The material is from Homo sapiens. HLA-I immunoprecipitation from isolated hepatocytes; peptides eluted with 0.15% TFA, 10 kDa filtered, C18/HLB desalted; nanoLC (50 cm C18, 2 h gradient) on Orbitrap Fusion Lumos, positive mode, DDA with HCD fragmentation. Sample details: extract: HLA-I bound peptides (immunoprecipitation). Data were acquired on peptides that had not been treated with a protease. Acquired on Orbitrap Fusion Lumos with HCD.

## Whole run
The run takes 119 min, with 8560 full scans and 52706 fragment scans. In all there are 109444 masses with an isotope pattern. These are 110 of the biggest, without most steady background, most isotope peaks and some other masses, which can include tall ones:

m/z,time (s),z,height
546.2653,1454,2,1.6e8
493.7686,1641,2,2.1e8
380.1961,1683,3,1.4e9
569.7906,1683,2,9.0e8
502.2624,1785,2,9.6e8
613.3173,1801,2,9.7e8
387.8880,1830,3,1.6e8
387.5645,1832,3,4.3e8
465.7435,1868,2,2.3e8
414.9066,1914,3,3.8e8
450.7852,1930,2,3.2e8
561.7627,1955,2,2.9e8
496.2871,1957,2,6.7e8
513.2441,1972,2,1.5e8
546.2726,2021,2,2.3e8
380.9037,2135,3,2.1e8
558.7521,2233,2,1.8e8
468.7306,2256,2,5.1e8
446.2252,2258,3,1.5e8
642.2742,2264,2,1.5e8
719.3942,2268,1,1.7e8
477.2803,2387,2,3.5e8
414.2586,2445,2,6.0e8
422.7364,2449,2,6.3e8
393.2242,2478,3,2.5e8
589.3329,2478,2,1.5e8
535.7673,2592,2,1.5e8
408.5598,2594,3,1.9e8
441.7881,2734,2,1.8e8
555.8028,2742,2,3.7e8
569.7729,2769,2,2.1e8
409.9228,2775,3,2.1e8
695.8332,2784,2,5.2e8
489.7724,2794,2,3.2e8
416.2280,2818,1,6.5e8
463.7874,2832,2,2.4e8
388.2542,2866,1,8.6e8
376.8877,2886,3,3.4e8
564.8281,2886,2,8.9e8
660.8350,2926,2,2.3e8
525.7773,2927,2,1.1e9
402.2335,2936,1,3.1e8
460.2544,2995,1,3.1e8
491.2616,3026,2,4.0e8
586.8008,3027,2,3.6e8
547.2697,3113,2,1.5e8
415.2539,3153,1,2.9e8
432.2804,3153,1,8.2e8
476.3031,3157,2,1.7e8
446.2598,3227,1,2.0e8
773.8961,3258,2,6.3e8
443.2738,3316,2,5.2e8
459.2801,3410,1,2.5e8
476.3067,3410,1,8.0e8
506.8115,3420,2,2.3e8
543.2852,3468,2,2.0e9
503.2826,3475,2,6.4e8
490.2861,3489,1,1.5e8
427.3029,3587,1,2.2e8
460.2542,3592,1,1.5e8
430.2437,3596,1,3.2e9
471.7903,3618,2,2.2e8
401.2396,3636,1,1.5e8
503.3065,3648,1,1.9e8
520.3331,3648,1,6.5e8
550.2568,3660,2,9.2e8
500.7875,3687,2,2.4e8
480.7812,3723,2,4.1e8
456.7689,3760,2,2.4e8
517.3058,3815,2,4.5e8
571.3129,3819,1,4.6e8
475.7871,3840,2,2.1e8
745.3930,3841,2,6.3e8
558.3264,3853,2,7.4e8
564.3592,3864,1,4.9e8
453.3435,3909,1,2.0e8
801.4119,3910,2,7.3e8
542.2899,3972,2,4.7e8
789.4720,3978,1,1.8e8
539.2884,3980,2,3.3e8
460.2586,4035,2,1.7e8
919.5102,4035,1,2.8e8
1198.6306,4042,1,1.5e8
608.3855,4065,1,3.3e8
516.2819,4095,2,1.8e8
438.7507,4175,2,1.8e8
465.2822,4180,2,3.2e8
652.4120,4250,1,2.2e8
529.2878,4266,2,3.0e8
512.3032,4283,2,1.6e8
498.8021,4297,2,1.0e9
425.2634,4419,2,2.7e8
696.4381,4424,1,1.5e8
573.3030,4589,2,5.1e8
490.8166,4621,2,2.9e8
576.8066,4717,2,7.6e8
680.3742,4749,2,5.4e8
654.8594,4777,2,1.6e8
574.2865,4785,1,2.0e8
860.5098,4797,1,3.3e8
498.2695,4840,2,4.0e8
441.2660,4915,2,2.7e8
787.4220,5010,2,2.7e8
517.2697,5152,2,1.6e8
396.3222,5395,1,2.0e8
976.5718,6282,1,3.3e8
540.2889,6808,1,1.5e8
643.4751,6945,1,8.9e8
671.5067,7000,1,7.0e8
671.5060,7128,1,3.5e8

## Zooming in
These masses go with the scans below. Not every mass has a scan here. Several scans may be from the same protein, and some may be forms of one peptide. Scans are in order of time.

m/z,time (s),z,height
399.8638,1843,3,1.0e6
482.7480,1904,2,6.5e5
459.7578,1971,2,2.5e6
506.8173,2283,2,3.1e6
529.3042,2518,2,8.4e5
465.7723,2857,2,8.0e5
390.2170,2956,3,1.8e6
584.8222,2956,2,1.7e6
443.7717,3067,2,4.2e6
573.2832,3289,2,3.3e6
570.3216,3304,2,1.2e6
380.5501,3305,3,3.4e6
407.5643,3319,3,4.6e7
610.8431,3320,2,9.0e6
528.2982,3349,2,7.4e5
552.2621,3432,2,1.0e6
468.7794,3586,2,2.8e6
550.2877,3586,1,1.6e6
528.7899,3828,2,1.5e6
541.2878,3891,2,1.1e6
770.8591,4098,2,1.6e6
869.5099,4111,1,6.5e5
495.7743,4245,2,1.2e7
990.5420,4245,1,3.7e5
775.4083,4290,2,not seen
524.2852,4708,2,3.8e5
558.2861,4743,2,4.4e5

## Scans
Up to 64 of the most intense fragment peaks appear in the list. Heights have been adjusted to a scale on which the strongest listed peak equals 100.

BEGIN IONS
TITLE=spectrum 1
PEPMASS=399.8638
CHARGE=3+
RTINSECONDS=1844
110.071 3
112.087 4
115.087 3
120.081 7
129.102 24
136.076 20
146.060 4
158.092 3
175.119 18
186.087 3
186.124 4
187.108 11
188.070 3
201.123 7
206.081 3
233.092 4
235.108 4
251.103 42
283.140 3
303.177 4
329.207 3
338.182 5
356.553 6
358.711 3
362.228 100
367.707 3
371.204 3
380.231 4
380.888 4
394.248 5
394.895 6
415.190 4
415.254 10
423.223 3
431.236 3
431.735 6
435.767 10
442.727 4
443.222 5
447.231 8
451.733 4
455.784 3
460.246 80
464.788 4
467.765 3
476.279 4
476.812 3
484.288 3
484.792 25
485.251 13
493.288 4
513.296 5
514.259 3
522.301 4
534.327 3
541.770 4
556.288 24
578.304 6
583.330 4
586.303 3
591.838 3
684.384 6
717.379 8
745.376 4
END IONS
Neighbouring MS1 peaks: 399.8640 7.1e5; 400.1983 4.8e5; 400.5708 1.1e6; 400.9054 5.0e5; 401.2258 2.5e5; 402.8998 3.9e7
Marked peaks:
y7++	460.25
a2	251.10
immonium Y	136.08
y1	175.12
y5-NH3	717.38
immonium F	120.08
y4	578.30
y6++	431.74
y7-NH3++	451.73
immonium R-NH3	112.09
y2	303.18
y5++	367.71
y1-NH3	158.09
y3	431.24
y6-NH3++	423.22
Top hit: DYGQRFQQR (near certain, 99%)
Source protein: Kin of IRRE-like protein 1 (KIRREL1, Q96J84)

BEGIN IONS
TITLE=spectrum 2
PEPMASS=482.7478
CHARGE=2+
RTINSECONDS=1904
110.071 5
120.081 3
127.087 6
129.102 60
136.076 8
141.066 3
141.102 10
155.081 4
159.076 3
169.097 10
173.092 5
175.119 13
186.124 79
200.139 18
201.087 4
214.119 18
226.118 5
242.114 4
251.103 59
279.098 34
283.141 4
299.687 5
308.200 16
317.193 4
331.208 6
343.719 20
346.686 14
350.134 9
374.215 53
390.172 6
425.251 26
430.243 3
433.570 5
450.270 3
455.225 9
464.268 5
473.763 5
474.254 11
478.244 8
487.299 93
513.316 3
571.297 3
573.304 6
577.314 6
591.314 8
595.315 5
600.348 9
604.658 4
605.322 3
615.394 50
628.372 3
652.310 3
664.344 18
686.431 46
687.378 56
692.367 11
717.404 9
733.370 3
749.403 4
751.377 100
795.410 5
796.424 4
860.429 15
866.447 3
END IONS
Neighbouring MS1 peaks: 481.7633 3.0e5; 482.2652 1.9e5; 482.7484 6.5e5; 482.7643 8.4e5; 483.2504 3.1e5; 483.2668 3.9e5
Marked peaks:
y7	751.38
a2	186.12
y7-CH4SO	687.38
b2	214.12
y6	664.34
y6-CH4SO	600.35
y4	478.24
y5	577.31
y3	331.21
b3-H2O	283.14
y7-H2O	733.37
y5-CH4SO	513.32
Top hit: NVSSVM[Oxidation]GRV (very likely, 95%)
Source protein: Retinol dehydrogenase 16 (RDH16, O75452)

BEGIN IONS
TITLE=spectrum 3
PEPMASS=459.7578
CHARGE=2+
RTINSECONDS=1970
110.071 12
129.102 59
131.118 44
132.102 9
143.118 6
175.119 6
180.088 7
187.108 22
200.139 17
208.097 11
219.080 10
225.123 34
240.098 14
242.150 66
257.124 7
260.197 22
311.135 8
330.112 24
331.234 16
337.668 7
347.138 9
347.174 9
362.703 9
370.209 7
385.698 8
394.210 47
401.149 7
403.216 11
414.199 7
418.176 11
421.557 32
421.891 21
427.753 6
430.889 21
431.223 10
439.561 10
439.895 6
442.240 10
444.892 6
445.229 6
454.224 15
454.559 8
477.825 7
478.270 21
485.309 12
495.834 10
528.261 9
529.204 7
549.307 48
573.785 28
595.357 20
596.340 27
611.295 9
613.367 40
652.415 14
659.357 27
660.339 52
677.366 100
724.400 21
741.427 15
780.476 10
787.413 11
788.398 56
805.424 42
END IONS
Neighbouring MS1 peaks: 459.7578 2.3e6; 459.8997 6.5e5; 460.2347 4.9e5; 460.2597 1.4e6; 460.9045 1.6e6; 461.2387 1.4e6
Marked peaks:
y6	677.37
b2	242.15
y7-NH3	788.40
y6-NH3	660.34
y5	549.31
b7++	394.21
y7	805.42
y6-CH4SO	613.37
b2-NH3	225.12
y2	260.20
y4	478.27
internal AK	200.14
y3	331.23
y7-CH4SO	741.43
y5-CH4SO	485.31
b7	787.41
y7++	403.22
internal QAM[Oxidation]A	418.18
internal AM[Oxidation]	219.08
y1	132.10
internal QAM[Oxidation]	347.14
internal M[Oxidation]AK	347.17
b7-NH3++	385.70
b3	370.21
internal QQ	257.12
Top hit: IQQAM[Oxidation]AKI (near certain, 99%)
Source protein: Pre-mRNA-processing-splicing factor 8 (PRPF8, Q6P2Q9)

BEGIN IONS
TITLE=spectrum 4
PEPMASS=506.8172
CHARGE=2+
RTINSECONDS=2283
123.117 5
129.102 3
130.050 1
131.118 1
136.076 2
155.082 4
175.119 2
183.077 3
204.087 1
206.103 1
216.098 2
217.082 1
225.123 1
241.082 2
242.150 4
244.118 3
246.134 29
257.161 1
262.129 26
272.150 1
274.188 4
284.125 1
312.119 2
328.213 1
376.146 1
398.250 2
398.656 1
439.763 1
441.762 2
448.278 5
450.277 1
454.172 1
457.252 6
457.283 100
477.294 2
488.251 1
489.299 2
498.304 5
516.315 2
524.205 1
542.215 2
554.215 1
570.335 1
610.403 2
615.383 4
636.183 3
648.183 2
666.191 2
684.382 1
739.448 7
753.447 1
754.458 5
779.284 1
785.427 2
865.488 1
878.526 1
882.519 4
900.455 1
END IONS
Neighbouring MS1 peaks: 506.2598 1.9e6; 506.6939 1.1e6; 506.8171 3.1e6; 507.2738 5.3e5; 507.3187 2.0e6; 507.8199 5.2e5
Marked peaks:
b6	739.45
precursor-NH3++	498.30
y6-NH3	754.46
b7++	448.28
y5	615.38
b2	242.15
y7-NH3	882.52
y2	274.19
y4	516.32
y7-NH3++	441.76
b3	398.25
b5	610.40
y2-NH3	257.16
b2-NH3	225.12
b7-NH3++	439.76
b7-NH3	878.53
y7++	450.28
Top hit: IQRVLERV (near certain, 99%)
Source protein: Protein Niban 2 (NIBAN2, Q96TA1)
Likely interfering peptide: LDTNLPANR, 2+, precursor 507.27. Ions: y1 175.12, y4 457.25, y5 570.34, y6 684.38, y7 785.43, y8 900.46

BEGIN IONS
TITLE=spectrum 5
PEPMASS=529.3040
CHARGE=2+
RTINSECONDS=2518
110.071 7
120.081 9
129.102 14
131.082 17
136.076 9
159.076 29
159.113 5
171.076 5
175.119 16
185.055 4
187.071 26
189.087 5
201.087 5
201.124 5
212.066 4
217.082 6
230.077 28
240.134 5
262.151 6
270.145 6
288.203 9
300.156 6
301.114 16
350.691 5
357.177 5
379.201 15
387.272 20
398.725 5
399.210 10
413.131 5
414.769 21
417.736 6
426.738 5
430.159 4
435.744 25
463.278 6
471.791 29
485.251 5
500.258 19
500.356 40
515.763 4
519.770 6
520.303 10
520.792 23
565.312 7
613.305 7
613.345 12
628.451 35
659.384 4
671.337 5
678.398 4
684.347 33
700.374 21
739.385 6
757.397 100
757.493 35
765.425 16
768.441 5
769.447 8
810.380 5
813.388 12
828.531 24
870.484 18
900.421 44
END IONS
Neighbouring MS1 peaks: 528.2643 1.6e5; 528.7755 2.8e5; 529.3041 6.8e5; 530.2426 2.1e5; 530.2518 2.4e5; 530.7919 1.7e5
Marked peaks:
y4	500.36
y6	757.49
y5	628.45
y8++	471.79
b2	230.08
y7	828.53
precursor-NH3++	520.79
y7++	414.77
y3	387.27
y1	175.12
b3	301.11
precursor-H2O++	520.30
y2	288.20
y8-NH3++	463.28
b4-NH3	413.13
b6	671.34
b2-H2O	212.07
b4	430.16
Top hit: DNAEKLVLR (near certain, 99%)
Source protein: DNA-directed RNA polymerase II subunit RPB1 (POLR2A, P24928)
Likely interfering peptide: DALGSLTHSR, 2+, precursor 528.78. Ions: b2 187.07, y2 262.15, b3 300.16, b4 357.18, y3 399.21, y4 500.26, y5 613.35, y6 700.37, y7 757.40, y8 870.48

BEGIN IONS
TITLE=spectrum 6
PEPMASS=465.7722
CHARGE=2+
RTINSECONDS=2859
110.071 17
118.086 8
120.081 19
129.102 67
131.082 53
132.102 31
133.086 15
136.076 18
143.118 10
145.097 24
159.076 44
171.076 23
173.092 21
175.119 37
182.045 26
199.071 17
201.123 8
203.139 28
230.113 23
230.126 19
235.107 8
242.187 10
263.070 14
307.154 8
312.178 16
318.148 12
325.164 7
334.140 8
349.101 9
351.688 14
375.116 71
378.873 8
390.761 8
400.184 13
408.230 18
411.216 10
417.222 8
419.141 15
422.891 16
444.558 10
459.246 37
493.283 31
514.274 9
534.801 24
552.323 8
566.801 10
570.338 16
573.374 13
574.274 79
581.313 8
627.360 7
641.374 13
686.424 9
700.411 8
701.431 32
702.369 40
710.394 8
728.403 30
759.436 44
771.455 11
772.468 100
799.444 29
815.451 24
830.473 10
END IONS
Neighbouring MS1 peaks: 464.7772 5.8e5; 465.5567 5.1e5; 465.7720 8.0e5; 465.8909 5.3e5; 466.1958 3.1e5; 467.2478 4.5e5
Marked peaks:
y7	772.47
a2	131.08
b2	159.08
y6	701.43
y1	132.10
b7	728.40
b8	799.44
y2	203.14
b3	230.11
y5	573.37
b5	514.27
b7-H2O	710.39
a7	700.41
b6	627.36
Top hit: SAAQRLTAL (near certain, 99%)
Source protein: CCR4-NOT transcription complex subunit 11 (CNOT11, Q9UKZ1)

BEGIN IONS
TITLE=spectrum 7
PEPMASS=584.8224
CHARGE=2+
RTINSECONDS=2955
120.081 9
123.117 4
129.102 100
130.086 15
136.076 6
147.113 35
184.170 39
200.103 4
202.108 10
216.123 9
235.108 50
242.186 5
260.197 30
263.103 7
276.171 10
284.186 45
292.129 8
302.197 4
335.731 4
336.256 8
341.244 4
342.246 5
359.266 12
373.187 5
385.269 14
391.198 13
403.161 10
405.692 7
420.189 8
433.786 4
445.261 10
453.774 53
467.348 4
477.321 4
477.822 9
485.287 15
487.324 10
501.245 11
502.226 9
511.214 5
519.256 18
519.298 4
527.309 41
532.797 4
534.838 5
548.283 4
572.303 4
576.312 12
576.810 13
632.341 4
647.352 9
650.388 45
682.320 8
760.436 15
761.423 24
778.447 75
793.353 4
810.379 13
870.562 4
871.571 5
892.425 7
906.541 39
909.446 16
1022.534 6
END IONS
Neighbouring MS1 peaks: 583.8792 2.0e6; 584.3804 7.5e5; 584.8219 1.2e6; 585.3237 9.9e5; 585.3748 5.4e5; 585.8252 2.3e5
Marked peaks:
y1-H2O	129.10
y6	778.45
y7++	453.77
a2	235.11
y5	650.39
y8++	527.31
y7	906.54
y1	147.11
y2	260.20
y6-NH3	761.42
b4	519.26
b7	909.45
y1-NH3	130.09
b6	810.38
b3	391.20
precursor-NH3++ iso1	576.81
precursor-NH3++	576.31
y3	359.27
b4-H2O	501.25
y4	487.32
internal FK	276.17
y7-NH3++	445.26
b4-NH3	502.23
immonium F	120.08
internal QYQ	420.19
internal QY	292.13
b5	682.32
b6++	405.69
b7-NH3	892.43
b2	263.10
b8	1022.53
immonium Y	136.08
b3-H2O	373.19
y2-H2O	242.19
b6-NH3	793.35
internal KQYQ	548.28
Top hit: DFKQYQVLK (near certain, 99%)
Source protein: Pre-mRNA-processing-splicing factor 8 (PRPF8, Q6P2Q9)

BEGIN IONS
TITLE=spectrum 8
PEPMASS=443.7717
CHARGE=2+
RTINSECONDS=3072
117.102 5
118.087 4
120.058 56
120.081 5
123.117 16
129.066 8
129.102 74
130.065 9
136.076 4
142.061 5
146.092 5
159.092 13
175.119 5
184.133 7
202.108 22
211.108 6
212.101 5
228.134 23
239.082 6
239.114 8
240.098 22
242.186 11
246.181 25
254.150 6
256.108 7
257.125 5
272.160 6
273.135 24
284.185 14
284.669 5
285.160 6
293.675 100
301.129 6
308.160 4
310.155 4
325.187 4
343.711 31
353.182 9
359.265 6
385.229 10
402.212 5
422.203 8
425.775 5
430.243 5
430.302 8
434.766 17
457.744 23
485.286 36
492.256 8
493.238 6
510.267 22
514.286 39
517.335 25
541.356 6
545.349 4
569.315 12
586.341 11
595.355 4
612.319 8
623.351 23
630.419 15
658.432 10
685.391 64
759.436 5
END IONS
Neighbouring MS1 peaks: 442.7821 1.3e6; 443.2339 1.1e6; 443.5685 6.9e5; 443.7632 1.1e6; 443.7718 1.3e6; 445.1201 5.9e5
Marked peaks:
y5	517.34
y2	246.18
b6-H2O	623.35
b5-H2O	510.27
b2-NH3	240.10
precursor-H2O++	434.77
y6	630.42
b7++	385.23
b3-NH3	353.18
y4	430.30
b2-H2O	239.11
y3	359.27
internal LSA	272.16
internal LSA-H2O	254.15
b2	257.13
y1	118.09
Top hit: QQLSALKV (near certain, 99%)
Source protein: Myosin-10 (MYH10, P35580)

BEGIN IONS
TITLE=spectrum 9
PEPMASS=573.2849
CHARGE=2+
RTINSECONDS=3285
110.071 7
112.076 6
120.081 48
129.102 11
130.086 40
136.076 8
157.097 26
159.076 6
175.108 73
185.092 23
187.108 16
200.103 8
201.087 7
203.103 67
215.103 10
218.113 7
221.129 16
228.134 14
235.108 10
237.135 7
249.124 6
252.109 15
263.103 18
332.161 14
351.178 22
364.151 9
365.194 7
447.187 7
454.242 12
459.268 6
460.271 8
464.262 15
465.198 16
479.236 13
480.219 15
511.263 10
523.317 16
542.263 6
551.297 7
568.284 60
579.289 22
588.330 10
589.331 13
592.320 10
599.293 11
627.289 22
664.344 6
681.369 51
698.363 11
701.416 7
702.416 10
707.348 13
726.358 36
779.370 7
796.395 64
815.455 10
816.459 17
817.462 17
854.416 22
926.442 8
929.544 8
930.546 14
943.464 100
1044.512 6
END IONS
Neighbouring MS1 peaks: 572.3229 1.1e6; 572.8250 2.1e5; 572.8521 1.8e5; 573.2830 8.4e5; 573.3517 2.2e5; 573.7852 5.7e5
Marked peaks:
y9	943.46
a2	175.11
b2	203.10
y8	796.40
y6	568.28
y7	681.37
immonium F	120.08
b2-H2O	185.09
internal GGHV	351.18
internal FD	263.10
b4	465.20
internal TF-CO	221.13
internal GGH	252.11
b3-H2O	332.16
internal VQ	228.13
y4	454.24
internal FD-CO	235.11
y5	511.26
internal TFD	364.15
y9-NH3	926.44
y2-H2O	200.10
internal HVQ	365.19
immonium H	110.07
b4-H2O	447.19
y8-NH3	779.37
y2-NH3	201.09
y2	218.11
internal HV	237.14
y10	1044.51
internal TF	249.12
y7-NH3	664.34
Top hit: TTFDLGGHVQA (near certain, 99%)
Source protein: Small COPII coat GTPase SAR1B (SAR1B, Q9Y6B6)

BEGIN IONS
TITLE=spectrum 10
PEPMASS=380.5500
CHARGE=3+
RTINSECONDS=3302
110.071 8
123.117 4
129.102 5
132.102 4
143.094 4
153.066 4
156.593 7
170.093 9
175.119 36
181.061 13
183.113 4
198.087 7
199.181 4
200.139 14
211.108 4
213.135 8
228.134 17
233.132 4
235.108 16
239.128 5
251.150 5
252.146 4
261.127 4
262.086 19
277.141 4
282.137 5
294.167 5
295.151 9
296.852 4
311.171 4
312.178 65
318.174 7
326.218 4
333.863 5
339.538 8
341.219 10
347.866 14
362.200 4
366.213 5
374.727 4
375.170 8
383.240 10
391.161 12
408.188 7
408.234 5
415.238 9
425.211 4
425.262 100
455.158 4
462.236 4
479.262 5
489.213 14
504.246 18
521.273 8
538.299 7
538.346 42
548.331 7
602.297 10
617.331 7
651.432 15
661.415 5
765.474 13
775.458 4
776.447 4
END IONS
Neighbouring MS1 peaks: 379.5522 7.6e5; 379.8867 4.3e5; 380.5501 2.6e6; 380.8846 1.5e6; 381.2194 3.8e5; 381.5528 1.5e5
Marked peaks:
y3	425.26
y2	312.18
y4	538.35
y1	175.12
b2	262.09
internal LN	228.13
y5	651.43
b4	489.21
internal LN-CO	200.14
y6	765.47
y6++	383.24
internal LNL	341.22
b5	602.30
y2-NH3	295.15
y3++	213.14
immonium H	110.07
b3	375.17
y2++	156.59
b5-CH4SO	538.30
b2-CH4SO	198.09
y2-H2O	294.17
y3-NH3	408.23
internal IH	251.15
b3-CH4SO	311.17
internal M[Oxidation]L-CO	233.13
y5++	326.22
b4-CH4SO	425.21
internal M[Oxidation]L	261.13
y6-NH3++	374.73
Top hit: NM[Oxidation]LNLLIHR (near certain, 99%)
Source protein: Pre-mRNA-processing-splicing factor 8 (PRPF8, Q6P2Q9)

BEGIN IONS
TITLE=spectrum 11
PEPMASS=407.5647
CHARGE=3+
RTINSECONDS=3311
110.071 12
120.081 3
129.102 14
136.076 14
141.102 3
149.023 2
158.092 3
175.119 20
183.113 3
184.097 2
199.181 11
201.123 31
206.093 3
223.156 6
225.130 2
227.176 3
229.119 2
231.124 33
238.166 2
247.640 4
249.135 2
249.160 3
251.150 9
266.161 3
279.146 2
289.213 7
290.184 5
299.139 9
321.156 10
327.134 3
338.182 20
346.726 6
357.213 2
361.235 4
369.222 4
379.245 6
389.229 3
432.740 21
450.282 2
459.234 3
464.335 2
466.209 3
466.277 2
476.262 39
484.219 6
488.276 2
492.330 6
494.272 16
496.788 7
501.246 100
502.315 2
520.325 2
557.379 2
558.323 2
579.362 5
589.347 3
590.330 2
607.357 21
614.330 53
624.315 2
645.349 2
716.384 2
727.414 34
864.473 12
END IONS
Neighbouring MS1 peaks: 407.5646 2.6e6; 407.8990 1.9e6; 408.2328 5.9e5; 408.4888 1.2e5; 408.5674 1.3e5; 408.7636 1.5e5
Marked peaks:
y3	501.25
y4	614.33
b4-H2O	476.26
y5	727.41
a2	201.12
b5	607.36
y6++	432.74
y1	175.12
y2	338.18
b4	494.27
immonium Y	136.08
y6	864.47
immonium H	110.07
internal LI-CO	199.18
y2-NH3	321.16
internal HL	251.15
internal YY-CO	299.14
y7++	496.79
y3-NH3	484.22
internal LKHL	492.33
internal LKH	379.25
internal HL-CO	223.16
a5	579.36
b4++	247.64
y8+++	369.22
internal LI	227.18
internal KH	266.16
y1-NH3	158.09
b5-H2O	589.35
internal YY	327.13
b5-NH3	590.33
a4	466.28
b2	229.12
internal KH-CO	238.17
b3	357.21
y7-NH3++	488.28
Top hit: DLKHLIYYR (near certain, 99%)
Source protein: Pre-mRNA-processing-splicing factor 8 (PRPF8, Q6P2Q9)

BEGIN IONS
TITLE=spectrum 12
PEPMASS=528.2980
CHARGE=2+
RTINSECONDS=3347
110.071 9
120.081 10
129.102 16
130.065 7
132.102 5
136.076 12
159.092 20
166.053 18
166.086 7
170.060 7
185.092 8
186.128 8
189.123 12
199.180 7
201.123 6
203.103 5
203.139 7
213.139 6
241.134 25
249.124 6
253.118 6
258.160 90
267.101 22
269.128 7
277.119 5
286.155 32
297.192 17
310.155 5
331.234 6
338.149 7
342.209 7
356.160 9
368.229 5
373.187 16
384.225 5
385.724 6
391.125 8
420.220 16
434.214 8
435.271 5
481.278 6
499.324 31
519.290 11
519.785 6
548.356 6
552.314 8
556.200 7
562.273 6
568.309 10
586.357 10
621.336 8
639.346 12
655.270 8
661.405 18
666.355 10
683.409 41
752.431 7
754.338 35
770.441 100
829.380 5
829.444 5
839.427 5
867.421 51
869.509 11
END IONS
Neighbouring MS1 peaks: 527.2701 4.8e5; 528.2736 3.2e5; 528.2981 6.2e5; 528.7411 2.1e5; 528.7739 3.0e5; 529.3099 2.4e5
Marked peaks:
y8	770.44
a2	258.16
y7	683.41
b2	286.16
y5	499.32
immonium W	159.09
internal PAK	297.19
b3	373.19
y9	869.51
precursor-H2O++	519.29
y6	586.36
internal SP	185.09
internal PSPAKA	552.31
y7++	342.21
y2	203.14
y8-H2O	752.43
internal PSPAK	481.28
y3	331.23
y8++	385.72
precursor-NH3++	519.79
internal SPAK	384.23
y1	132.10
internal PAKA	368.23
Top hit: WVSPSPAKAL (near certain, 99%)
Source protein: Retinol dehydrogenase 16 (RDH16, O75452)

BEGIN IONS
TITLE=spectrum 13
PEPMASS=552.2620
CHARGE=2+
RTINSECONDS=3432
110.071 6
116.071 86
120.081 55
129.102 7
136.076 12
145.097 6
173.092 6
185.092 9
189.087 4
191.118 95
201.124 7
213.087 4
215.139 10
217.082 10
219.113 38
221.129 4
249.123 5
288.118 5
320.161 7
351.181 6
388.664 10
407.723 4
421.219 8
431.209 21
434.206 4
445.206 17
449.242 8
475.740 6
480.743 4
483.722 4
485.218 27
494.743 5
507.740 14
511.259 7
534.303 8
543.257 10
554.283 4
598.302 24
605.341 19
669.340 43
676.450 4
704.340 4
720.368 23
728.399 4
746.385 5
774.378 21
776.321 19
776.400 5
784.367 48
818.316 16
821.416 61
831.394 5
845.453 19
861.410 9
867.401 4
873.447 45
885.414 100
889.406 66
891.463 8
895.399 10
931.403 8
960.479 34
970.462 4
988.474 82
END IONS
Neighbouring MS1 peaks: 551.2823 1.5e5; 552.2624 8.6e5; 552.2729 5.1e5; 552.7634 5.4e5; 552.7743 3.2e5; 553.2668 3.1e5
Marked peaks:
y7	885.41
a2	191.12
y7-CH4SO	821.42
immonium F	120.08
y6	784.37
y5	669.34
b2	219.11
y3	485.22
y4	598.30
y6-CH4SO	720.37
y5-CH4SO	605.34
y8-H2O++	507.74
immonium Y	136.08
precursor-H2O++	543.26
y4-CH4SO	534.30
y3-CH4SO	421.22
b3	320.16
internal TDA	288.12
y7-H2O++	434.21
y7-H2O	867.40
Top hit: AFTDAIRM[Oxidation]Y (near certain, 99%)
Source protein: Protein Niban 2 (NIBAN2, Q96TA1)

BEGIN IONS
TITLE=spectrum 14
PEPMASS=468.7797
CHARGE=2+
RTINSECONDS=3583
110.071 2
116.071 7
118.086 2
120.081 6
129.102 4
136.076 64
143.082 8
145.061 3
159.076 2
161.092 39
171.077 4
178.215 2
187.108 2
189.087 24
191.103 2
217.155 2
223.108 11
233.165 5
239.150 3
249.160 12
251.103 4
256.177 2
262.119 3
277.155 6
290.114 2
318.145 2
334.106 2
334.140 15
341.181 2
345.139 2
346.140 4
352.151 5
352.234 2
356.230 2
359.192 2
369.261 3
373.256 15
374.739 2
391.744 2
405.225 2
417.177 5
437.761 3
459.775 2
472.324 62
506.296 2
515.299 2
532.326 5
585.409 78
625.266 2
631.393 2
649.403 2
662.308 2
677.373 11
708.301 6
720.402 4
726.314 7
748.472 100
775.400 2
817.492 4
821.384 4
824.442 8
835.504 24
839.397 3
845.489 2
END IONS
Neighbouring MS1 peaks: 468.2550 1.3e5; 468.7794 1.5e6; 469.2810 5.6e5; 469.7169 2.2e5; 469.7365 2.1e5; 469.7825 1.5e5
Marked peaks:
y6	748.47
y5	585.41
immonium Y	136.08
y4	472.32
a2	161.09
y7	835.50
b2	189.09
b3-H2O	334.14
y3	373.26
internal YL-CO	249.16
internal SY-CO	223.11
internal YL	277.16
internal YLVR	532.33
b3	352.15
y7-H2O	817.49
b6	720.40
internal SY	251.10
b2-H2O	171.08
internal LVR	369.26
y2	217.16
y3-NH3	356.23
y6++	374.74
y1	118.09
precursor-H2O++	459.78
internal VR	256.18
Top hit: TSYLVRVV (near certain, 99%)
Source protein: Neutrophil gelatinase-associated lipocalin (LCN2, P80188)

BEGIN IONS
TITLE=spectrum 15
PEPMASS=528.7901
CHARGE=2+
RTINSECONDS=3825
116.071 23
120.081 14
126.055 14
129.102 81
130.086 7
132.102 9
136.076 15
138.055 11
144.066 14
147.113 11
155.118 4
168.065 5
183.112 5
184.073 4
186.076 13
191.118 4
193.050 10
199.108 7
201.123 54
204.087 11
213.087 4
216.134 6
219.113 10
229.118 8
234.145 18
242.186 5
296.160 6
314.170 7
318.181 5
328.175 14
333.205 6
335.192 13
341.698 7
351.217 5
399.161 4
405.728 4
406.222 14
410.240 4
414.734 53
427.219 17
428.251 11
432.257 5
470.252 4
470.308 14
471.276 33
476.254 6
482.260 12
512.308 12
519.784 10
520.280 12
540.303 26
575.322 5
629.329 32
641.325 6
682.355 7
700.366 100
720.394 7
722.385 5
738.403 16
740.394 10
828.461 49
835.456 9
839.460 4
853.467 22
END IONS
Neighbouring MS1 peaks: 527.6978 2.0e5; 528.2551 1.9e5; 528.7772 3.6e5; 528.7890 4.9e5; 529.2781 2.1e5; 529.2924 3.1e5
Marked peaks:
y6	700.37
y1-H2O	129.10
a2	201.12
y7++	414.73
y7	828.46
y8++	471.28
y5	629.33
y2	234.15
y7-NH3++	406.22
immonium F	120.08
y3	335.19
precursor-NH3++	520.28
y4	482.26
y1	147.11
b4	428.25
internal AF	219.11
precursor-H2O++	519.78
b2	229.12
y6-H2O	682.36
y1-NH3	130.09
y2-H2O	216.13
b5	575.32
internal LK	242.19
b6	722.39
b4-H2O	410.24
y7-H2O++	405.73
internal AF-CO	191.12
Top hit: DLKAFFTSK (near certain, 99%)
Source protein: Pre-mRNA-processing-splicing factor 8 (PRPF8, Q6P2Q9)

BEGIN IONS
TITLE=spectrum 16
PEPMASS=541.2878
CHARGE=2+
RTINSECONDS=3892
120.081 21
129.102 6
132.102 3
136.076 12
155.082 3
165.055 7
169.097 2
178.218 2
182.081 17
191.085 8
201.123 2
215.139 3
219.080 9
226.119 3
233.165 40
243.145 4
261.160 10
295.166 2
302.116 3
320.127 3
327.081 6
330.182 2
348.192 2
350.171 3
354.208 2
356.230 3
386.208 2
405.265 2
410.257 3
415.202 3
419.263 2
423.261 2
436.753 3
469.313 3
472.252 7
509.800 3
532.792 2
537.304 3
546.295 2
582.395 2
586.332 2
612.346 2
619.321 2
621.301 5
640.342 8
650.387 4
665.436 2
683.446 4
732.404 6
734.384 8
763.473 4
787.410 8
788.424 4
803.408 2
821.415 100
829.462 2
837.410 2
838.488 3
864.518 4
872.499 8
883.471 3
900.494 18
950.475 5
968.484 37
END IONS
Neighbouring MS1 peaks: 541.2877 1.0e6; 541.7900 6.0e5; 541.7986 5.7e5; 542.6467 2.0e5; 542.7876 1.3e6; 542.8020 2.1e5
Marked peaks:
y7	821.42
a2	233.17
y8	968.48
immonium F	120.08
b8	900.49
y1	182.08
immonium Y	136.08
b2	261.16
y6	734.38
a8	872.50
internal SLRD	472.25
b6	732.40
y8-H2O	950.48
y5	621.30
y3	350.17
b8-NH3	883.47
b3	348.19
internal PA	169.10
b7	829.46
internal SL	201.12
b3-H2O	330.18
y7-H2O	803.41
Top hit: IFSLRDPAY (near certain, 99%)
Source protein: Plasma membrane ascorbate-dependent reductase CYBRD1 (CYBRD1, Q53TN4)
Likely interfering peptide: M[Oxidation]ATLLNKLY, 2+, precursor 541.80. Ions: b2 219.08, y2 295.17, b3 320.13, y3 423.26, y4 537.30, b5 546.30, y5 650.39, y6 763.47, y7 864.52

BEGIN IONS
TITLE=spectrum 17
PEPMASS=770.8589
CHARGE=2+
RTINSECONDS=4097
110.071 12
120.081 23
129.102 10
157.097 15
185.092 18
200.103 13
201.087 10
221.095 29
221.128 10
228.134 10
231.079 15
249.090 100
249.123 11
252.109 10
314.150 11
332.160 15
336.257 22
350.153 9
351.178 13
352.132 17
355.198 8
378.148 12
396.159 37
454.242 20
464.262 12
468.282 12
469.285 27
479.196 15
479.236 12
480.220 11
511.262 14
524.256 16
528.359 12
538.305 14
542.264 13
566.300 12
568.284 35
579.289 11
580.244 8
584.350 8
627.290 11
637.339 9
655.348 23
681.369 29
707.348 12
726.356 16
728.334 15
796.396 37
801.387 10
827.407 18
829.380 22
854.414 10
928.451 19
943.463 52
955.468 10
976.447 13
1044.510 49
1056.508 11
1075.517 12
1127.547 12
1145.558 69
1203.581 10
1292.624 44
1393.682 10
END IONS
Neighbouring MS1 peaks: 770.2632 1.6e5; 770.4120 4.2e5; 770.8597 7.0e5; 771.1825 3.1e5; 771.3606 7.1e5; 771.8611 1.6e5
Against scan 9, the neutral mass is about 395.15 Da heavier. Recurring here: that scan's y4, y5, y6, y7, y8, y9 and y10.
Marked peaks:
b2	249.09
y11	1145.56
y9	943.46
y10	1044.51
y12	1292.62
b3	396.16
y8	796.40
y6	568.28
y7	681.37
a2	221.10
immonium F	120.08
y4	454.24
b2-CH4SO	185.09
b2-H2O	231.08
b3-CH4SO	332.16
b4-H2O	479.20
y5	511.26
y2-H2O	200.10
internal GGHV	351.18
b3-H2O	378.15
immonium H	110.07
y11-H2O	1127.55
internal TF	249.12
y2-NH3	201.09
y13	1393.68
internal GGH	252.11
internal TF-CO	221.13
internal VQ	228.13
b5-H2O	580.24
Top hit: M[Oxidation]TFTTFDLGGHVQA (near certain, 99%)
Source protein: Small COPII coat GTPase SAR1B (SAR1B, Q9Y6B6)

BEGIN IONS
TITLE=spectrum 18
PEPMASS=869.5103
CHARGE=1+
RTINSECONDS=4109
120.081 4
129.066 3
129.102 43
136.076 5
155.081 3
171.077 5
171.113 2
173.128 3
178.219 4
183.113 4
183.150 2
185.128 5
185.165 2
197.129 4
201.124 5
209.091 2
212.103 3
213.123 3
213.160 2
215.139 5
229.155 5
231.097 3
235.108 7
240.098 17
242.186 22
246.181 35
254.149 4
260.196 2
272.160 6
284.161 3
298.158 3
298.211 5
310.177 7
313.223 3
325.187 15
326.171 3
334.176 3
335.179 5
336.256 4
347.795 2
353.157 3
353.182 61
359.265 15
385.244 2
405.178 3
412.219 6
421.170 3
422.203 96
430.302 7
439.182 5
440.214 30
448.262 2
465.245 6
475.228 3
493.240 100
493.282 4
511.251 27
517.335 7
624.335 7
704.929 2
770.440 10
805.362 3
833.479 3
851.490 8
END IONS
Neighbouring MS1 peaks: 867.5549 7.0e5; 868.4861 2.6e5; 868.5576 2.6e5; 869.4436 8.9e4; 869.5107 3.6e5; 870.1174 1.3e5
Compared with scan 8, the neutral mass is about 17.03 Da lighter. Shared peaks include scan 8's y2, y3, y4 and y5. Shifted by that mass: that scan's b2 to 240.10.
Marked peaks:
b5-H2O	493.24
b4-H2O	422.20
b3	353.18
y2	246.18
b4	440.21
b5	511.25
internal LK	242.19
b2	240.10
a3	325.19
y3	359.27
precursor-H2O	851.49
y5	517.34
y4	430.30
b6	624.34
internal LSA	272.16
a4	412.22
internal AL	185.13
internal LS	201.12
internal LS-H2O	183.11
internal LSA-H2O	254.15
a2	212.10
internal ALK	313.22
internal LS-CO	173.13
internal LSAL	385.24
Top hit: [Gln->pyro-Glu]-QQLSALKV (near certain, 99%)
Source protein: Myosin-10 (MYH10, P35580)

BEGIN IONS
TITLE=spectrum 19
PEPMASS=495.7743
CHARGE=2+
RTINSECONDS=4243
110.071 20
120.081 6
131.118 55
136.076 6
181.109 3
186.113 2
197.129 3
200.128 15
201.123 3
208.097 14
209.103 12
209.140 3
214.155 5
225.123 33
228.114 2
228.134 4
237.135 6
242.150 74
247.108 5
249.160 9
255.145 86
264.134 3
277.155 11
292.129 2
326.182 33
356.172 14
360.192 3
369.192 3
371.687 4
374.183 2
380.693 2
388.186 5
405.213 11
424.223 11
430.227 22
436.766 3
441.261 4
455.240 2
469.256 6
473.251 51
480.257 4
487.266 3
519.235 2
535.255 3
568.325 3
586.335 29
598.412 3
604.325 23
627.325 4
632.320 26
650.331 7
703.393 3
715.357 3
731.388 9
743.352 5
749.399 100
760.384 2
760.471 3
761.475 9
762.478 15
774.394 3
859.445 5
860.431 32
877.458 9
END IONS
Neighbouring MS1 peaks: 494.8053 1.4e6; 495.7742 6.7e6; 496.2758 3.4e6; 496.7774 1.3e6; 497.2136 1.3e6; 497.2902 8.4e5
Marked peaks:
y6	749.40
y2	255.15
b2	242.15
y4	473.25
y3	326.18
b2-NH3	225.12
y7-NH3	860.43
y5	586.34
immonium H	110.07
internal FAH	356.17
internal AH	209.10
internal YIF	424.22
b3	405.21
internal YI	277.16
internal YI-CO	249.16
y7	877.46
y2-H2O	237.14
internal IFAH	469.26
immonium Y	136.08
immonium F	120.08
a2	214.16
b3-NH3	388.19
internal QY-CO	264.13
precursor-NH3++	487.27
internal AH-CO	181.11
y4-H2O	455.24
internal QY	292.13
Top hit: LQYIFAHV (near certain, 99%)
Source protein: Pre-mRNA-processing-splicing factor 8 (PRPF8, Q6P2Q9)

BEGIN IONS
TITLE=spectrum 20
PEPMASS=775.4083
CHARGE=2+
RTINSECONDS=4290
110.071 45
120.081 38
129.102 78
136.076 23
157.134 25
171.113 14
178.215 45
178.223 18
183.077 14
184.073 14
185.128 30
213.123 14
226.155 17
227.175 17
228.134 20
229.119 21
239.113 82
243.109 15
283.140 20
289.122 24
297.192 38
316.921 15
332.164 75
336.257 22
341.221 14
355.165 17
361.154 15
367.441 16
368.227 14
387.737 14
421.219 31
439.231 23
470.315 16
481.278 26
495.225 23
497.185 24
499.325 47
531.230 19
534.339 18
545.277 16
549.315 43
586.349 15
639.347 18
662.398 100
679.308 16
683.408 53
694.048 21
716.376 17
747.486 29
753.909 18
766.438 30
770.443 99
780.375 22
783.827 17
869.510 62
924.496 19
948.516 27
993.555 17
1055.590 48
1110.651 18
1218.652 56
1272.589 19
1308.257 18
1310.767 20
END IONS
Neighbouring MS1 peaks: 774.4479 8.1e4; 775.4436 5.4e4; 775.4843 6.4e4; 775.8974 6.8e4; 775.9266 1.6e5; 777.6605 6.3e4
Relative to scan 12, the neutral mass is about 494.22 Da heavier. Recurring here: that scan's y5, y6, y7, y8 and y9. Moved by the same mass: scan 12's b2 to 780.38 (b6 here).
Marked peaks:
y8	770.44
b3	332.16
y9	869.51
y11	1218.65
y7	683.41
y10	1055.59
y5	499.33
internal PAK	297.19
b2	185.13
internal PSPAK	481.28
a2	157.13
internal M[Oxidation]YW	497.19
immonium Y	136.08
b4	495.23
b6	780.38
b6-CH4SO	716.38
y6	586.35
internal PAKA	368.23
Top hit: AIM[Oxidation]YWVSPSPAKAL (near certain, 99%)
Source protein: Retinol dehydrogenase 16 (RDH16, O75452)

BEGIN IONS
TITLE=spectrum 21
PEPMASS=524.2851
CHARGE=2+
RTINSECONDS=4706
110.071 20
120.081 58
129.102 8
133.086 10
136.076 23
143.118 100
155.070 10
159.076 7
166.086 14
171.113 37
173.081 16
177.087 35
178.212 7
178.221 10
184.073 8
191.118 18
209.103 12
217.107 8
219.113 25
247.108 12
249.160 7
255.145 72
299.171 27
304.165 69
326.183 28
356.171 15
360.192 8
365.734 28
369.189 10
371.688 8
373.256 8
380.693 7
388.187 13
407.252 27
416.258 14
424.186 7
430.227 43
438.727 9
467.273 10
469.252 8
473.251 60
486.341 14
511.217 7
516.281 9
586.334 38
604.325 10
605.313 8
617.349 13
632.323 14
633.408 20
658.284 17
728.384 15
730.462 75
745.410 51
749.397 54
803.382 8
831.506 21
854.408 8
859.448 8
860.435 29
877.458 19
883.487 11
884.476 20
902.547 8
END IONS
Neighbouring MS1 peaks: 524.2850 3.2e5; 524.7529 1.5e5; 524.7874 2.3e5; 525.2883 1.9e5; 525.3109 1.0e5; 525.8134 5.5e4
Relative to scan 19, this peptide measures about 57.02 Da heavier. The peaks in common include that scan's y2, y3, y4, y5, y6 and y7. Moved by the same mass: that scan's b2 to 299.17 (b3 here).
Marked peaks:
a2	143.12
y2	255.15
y4	473.25
immonium F	120.08
y6	749.40
y5	586.33
b2	171.11
y7-NH3	860.44
y3	326.18
b3	299.17
internal FA	219.11
immonium Y	136.08
immonium H	110.07
y7	877.46
internal FA-CO	191.12
internal FAH	356.17
internal AH	209.10
internal IFAH	469.25
Top hit: GLQYIFAHV (near certain, 99%)
Source protein: Pre-mRNA-processing-splicing factor 8 (PRPF8, Q6P2Q9)

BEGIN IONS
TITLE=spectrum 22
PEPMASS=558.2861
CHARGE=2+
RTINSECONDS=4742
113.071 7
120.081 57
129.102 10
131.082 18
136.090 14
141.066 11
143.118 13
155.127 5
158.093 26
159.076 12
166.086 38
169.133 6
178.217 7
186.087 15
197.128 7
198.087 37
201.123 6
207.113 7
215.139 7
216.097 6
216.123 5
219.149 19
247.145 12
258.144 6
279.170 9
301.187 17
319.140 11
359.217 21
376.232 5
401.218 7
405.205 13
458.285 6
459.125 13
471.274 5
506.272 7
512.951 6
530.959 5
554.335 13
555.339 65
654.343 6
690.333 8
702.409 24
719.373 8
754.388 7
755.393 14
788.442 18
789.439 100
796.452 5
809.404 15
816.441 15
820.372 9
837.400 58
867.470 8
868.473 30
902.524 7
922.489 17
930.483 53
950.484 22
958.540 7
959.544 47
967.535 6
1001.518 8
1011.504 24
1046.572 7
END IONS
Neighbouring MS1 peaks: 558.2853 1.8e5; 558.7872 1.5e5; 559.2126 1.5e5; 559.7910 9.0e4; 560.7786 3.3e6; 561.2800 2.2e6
Marked peaks:
b7	837.40
immonium F	120.08
y7	930.48
y1	166.09
a2	158.09
b8	950.48
a8	922.49
y6	816.44
b2	186.09
a7	809.40
b7-NH3	820.37
y2	279.17
b6	690.33
y8	1001.52
Top hit: NANFRSFIF (near certain, 99%)
Source protein: Replication protein A 70 kDa DNA-binding subunit (RPA1, P27694)

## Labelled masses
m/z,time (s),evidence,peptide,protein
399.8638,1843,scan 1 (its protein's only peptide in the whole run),DYGQRFQQR,KIRREL1 (rests on one peptide)
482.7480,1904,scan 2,NVSSVM[Oxidation]GRV,RDH16
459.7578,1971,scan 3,IQQAM[Oxidation]AKI,PRPF8
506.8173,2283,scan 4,IQRVLERV,NIBAN2
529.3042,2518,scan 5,DNAEKLVLR,POLR2A
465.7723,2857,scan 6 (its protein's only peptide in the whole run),SAAQRLTAL,CNOT11 (rests on one peptide)
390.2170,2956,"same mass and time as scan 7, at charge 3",DFKQYQVLK,PRPF8
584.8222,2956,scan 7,DFKQYQVLK,PRPF8
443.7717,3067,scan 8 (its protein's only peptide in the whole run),QQLSALKV,MYH10 (rests on one peptide)
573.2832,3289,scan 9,TTFDLGGHVQA,SAR1B
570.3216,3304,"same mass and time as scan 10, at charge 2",NM[Oxidation]LNLLIHR,PRPF8
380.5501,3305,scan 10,NM[Oxidation]LNLLIHR,PRPF8
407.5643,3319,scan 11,DLKHLIYYR,PRPF8
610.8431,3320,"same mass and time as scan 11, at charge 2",DLKHLIYYR,PRPF8
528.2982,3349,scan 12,WVSPSPAKAL,RDH16
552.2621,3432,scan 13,AFTDAIRM[Oxidation]Y,NIBAN2
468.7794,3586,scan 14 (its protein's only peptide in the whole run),TSYLVRVV,LCN2 (rests on one peptide)
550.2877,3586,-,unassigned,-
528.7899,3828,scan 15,DLKAFFTSK,PRPF8
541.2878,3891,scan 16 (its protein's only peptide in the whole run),IFSLRDPAY,CYBRD1 (rests on one peptide)
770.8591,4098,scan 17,M[Oxidation]TFTTFDLGGHVQA,SAR1B
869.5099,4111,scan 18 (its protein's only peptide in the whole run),[Gln->pyro-Glu]-QQLSALKV,MYH10 (rests on one peptide)
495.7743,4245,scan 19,LQYIFAHV,PRPF8
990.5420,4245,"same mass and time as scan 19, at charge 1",LQYIFAHV,PRPF8
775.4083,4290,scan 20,AIM[Oxidation]YWVSPSPAKAL,RDH16
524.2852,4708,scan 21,GLQYIFAHV,PRPF8
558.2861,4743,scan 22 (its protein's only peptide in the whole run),NANFRSFIF,RPA1 (rests on one peptide)

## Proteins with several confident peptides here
- Scans 2, 12 and 20: 3 peptides of Retinol dehydrogenase 16 (RDH16, O75452). These scans cover residues 161-169 and 304-317 of its 317 residues.
- Scans 3, 7, 10, 11, 15, 19 and 21: 7 peptides of Pre-mRNA-processing-splicing factor 8 (PRPF8, Q6P2Q9). These scans cover residues 259-267, 502-510, 577-585, 607-615, 1441-1449 and 1726-1733 of its 2335 residues.
- Scans 4 and 13: 2 peptides of Protein Niban 2 (NIBAN2, Q96TA1). These scans cover residues 208-216 and 469-476 of its 746 residues.
- Scans 9 and 17: 2 peptides of Small COPII coat GTPase SAR1B (SAR1B, Q9Y6B6). These scans cover residues 69-82 of its 198 residues.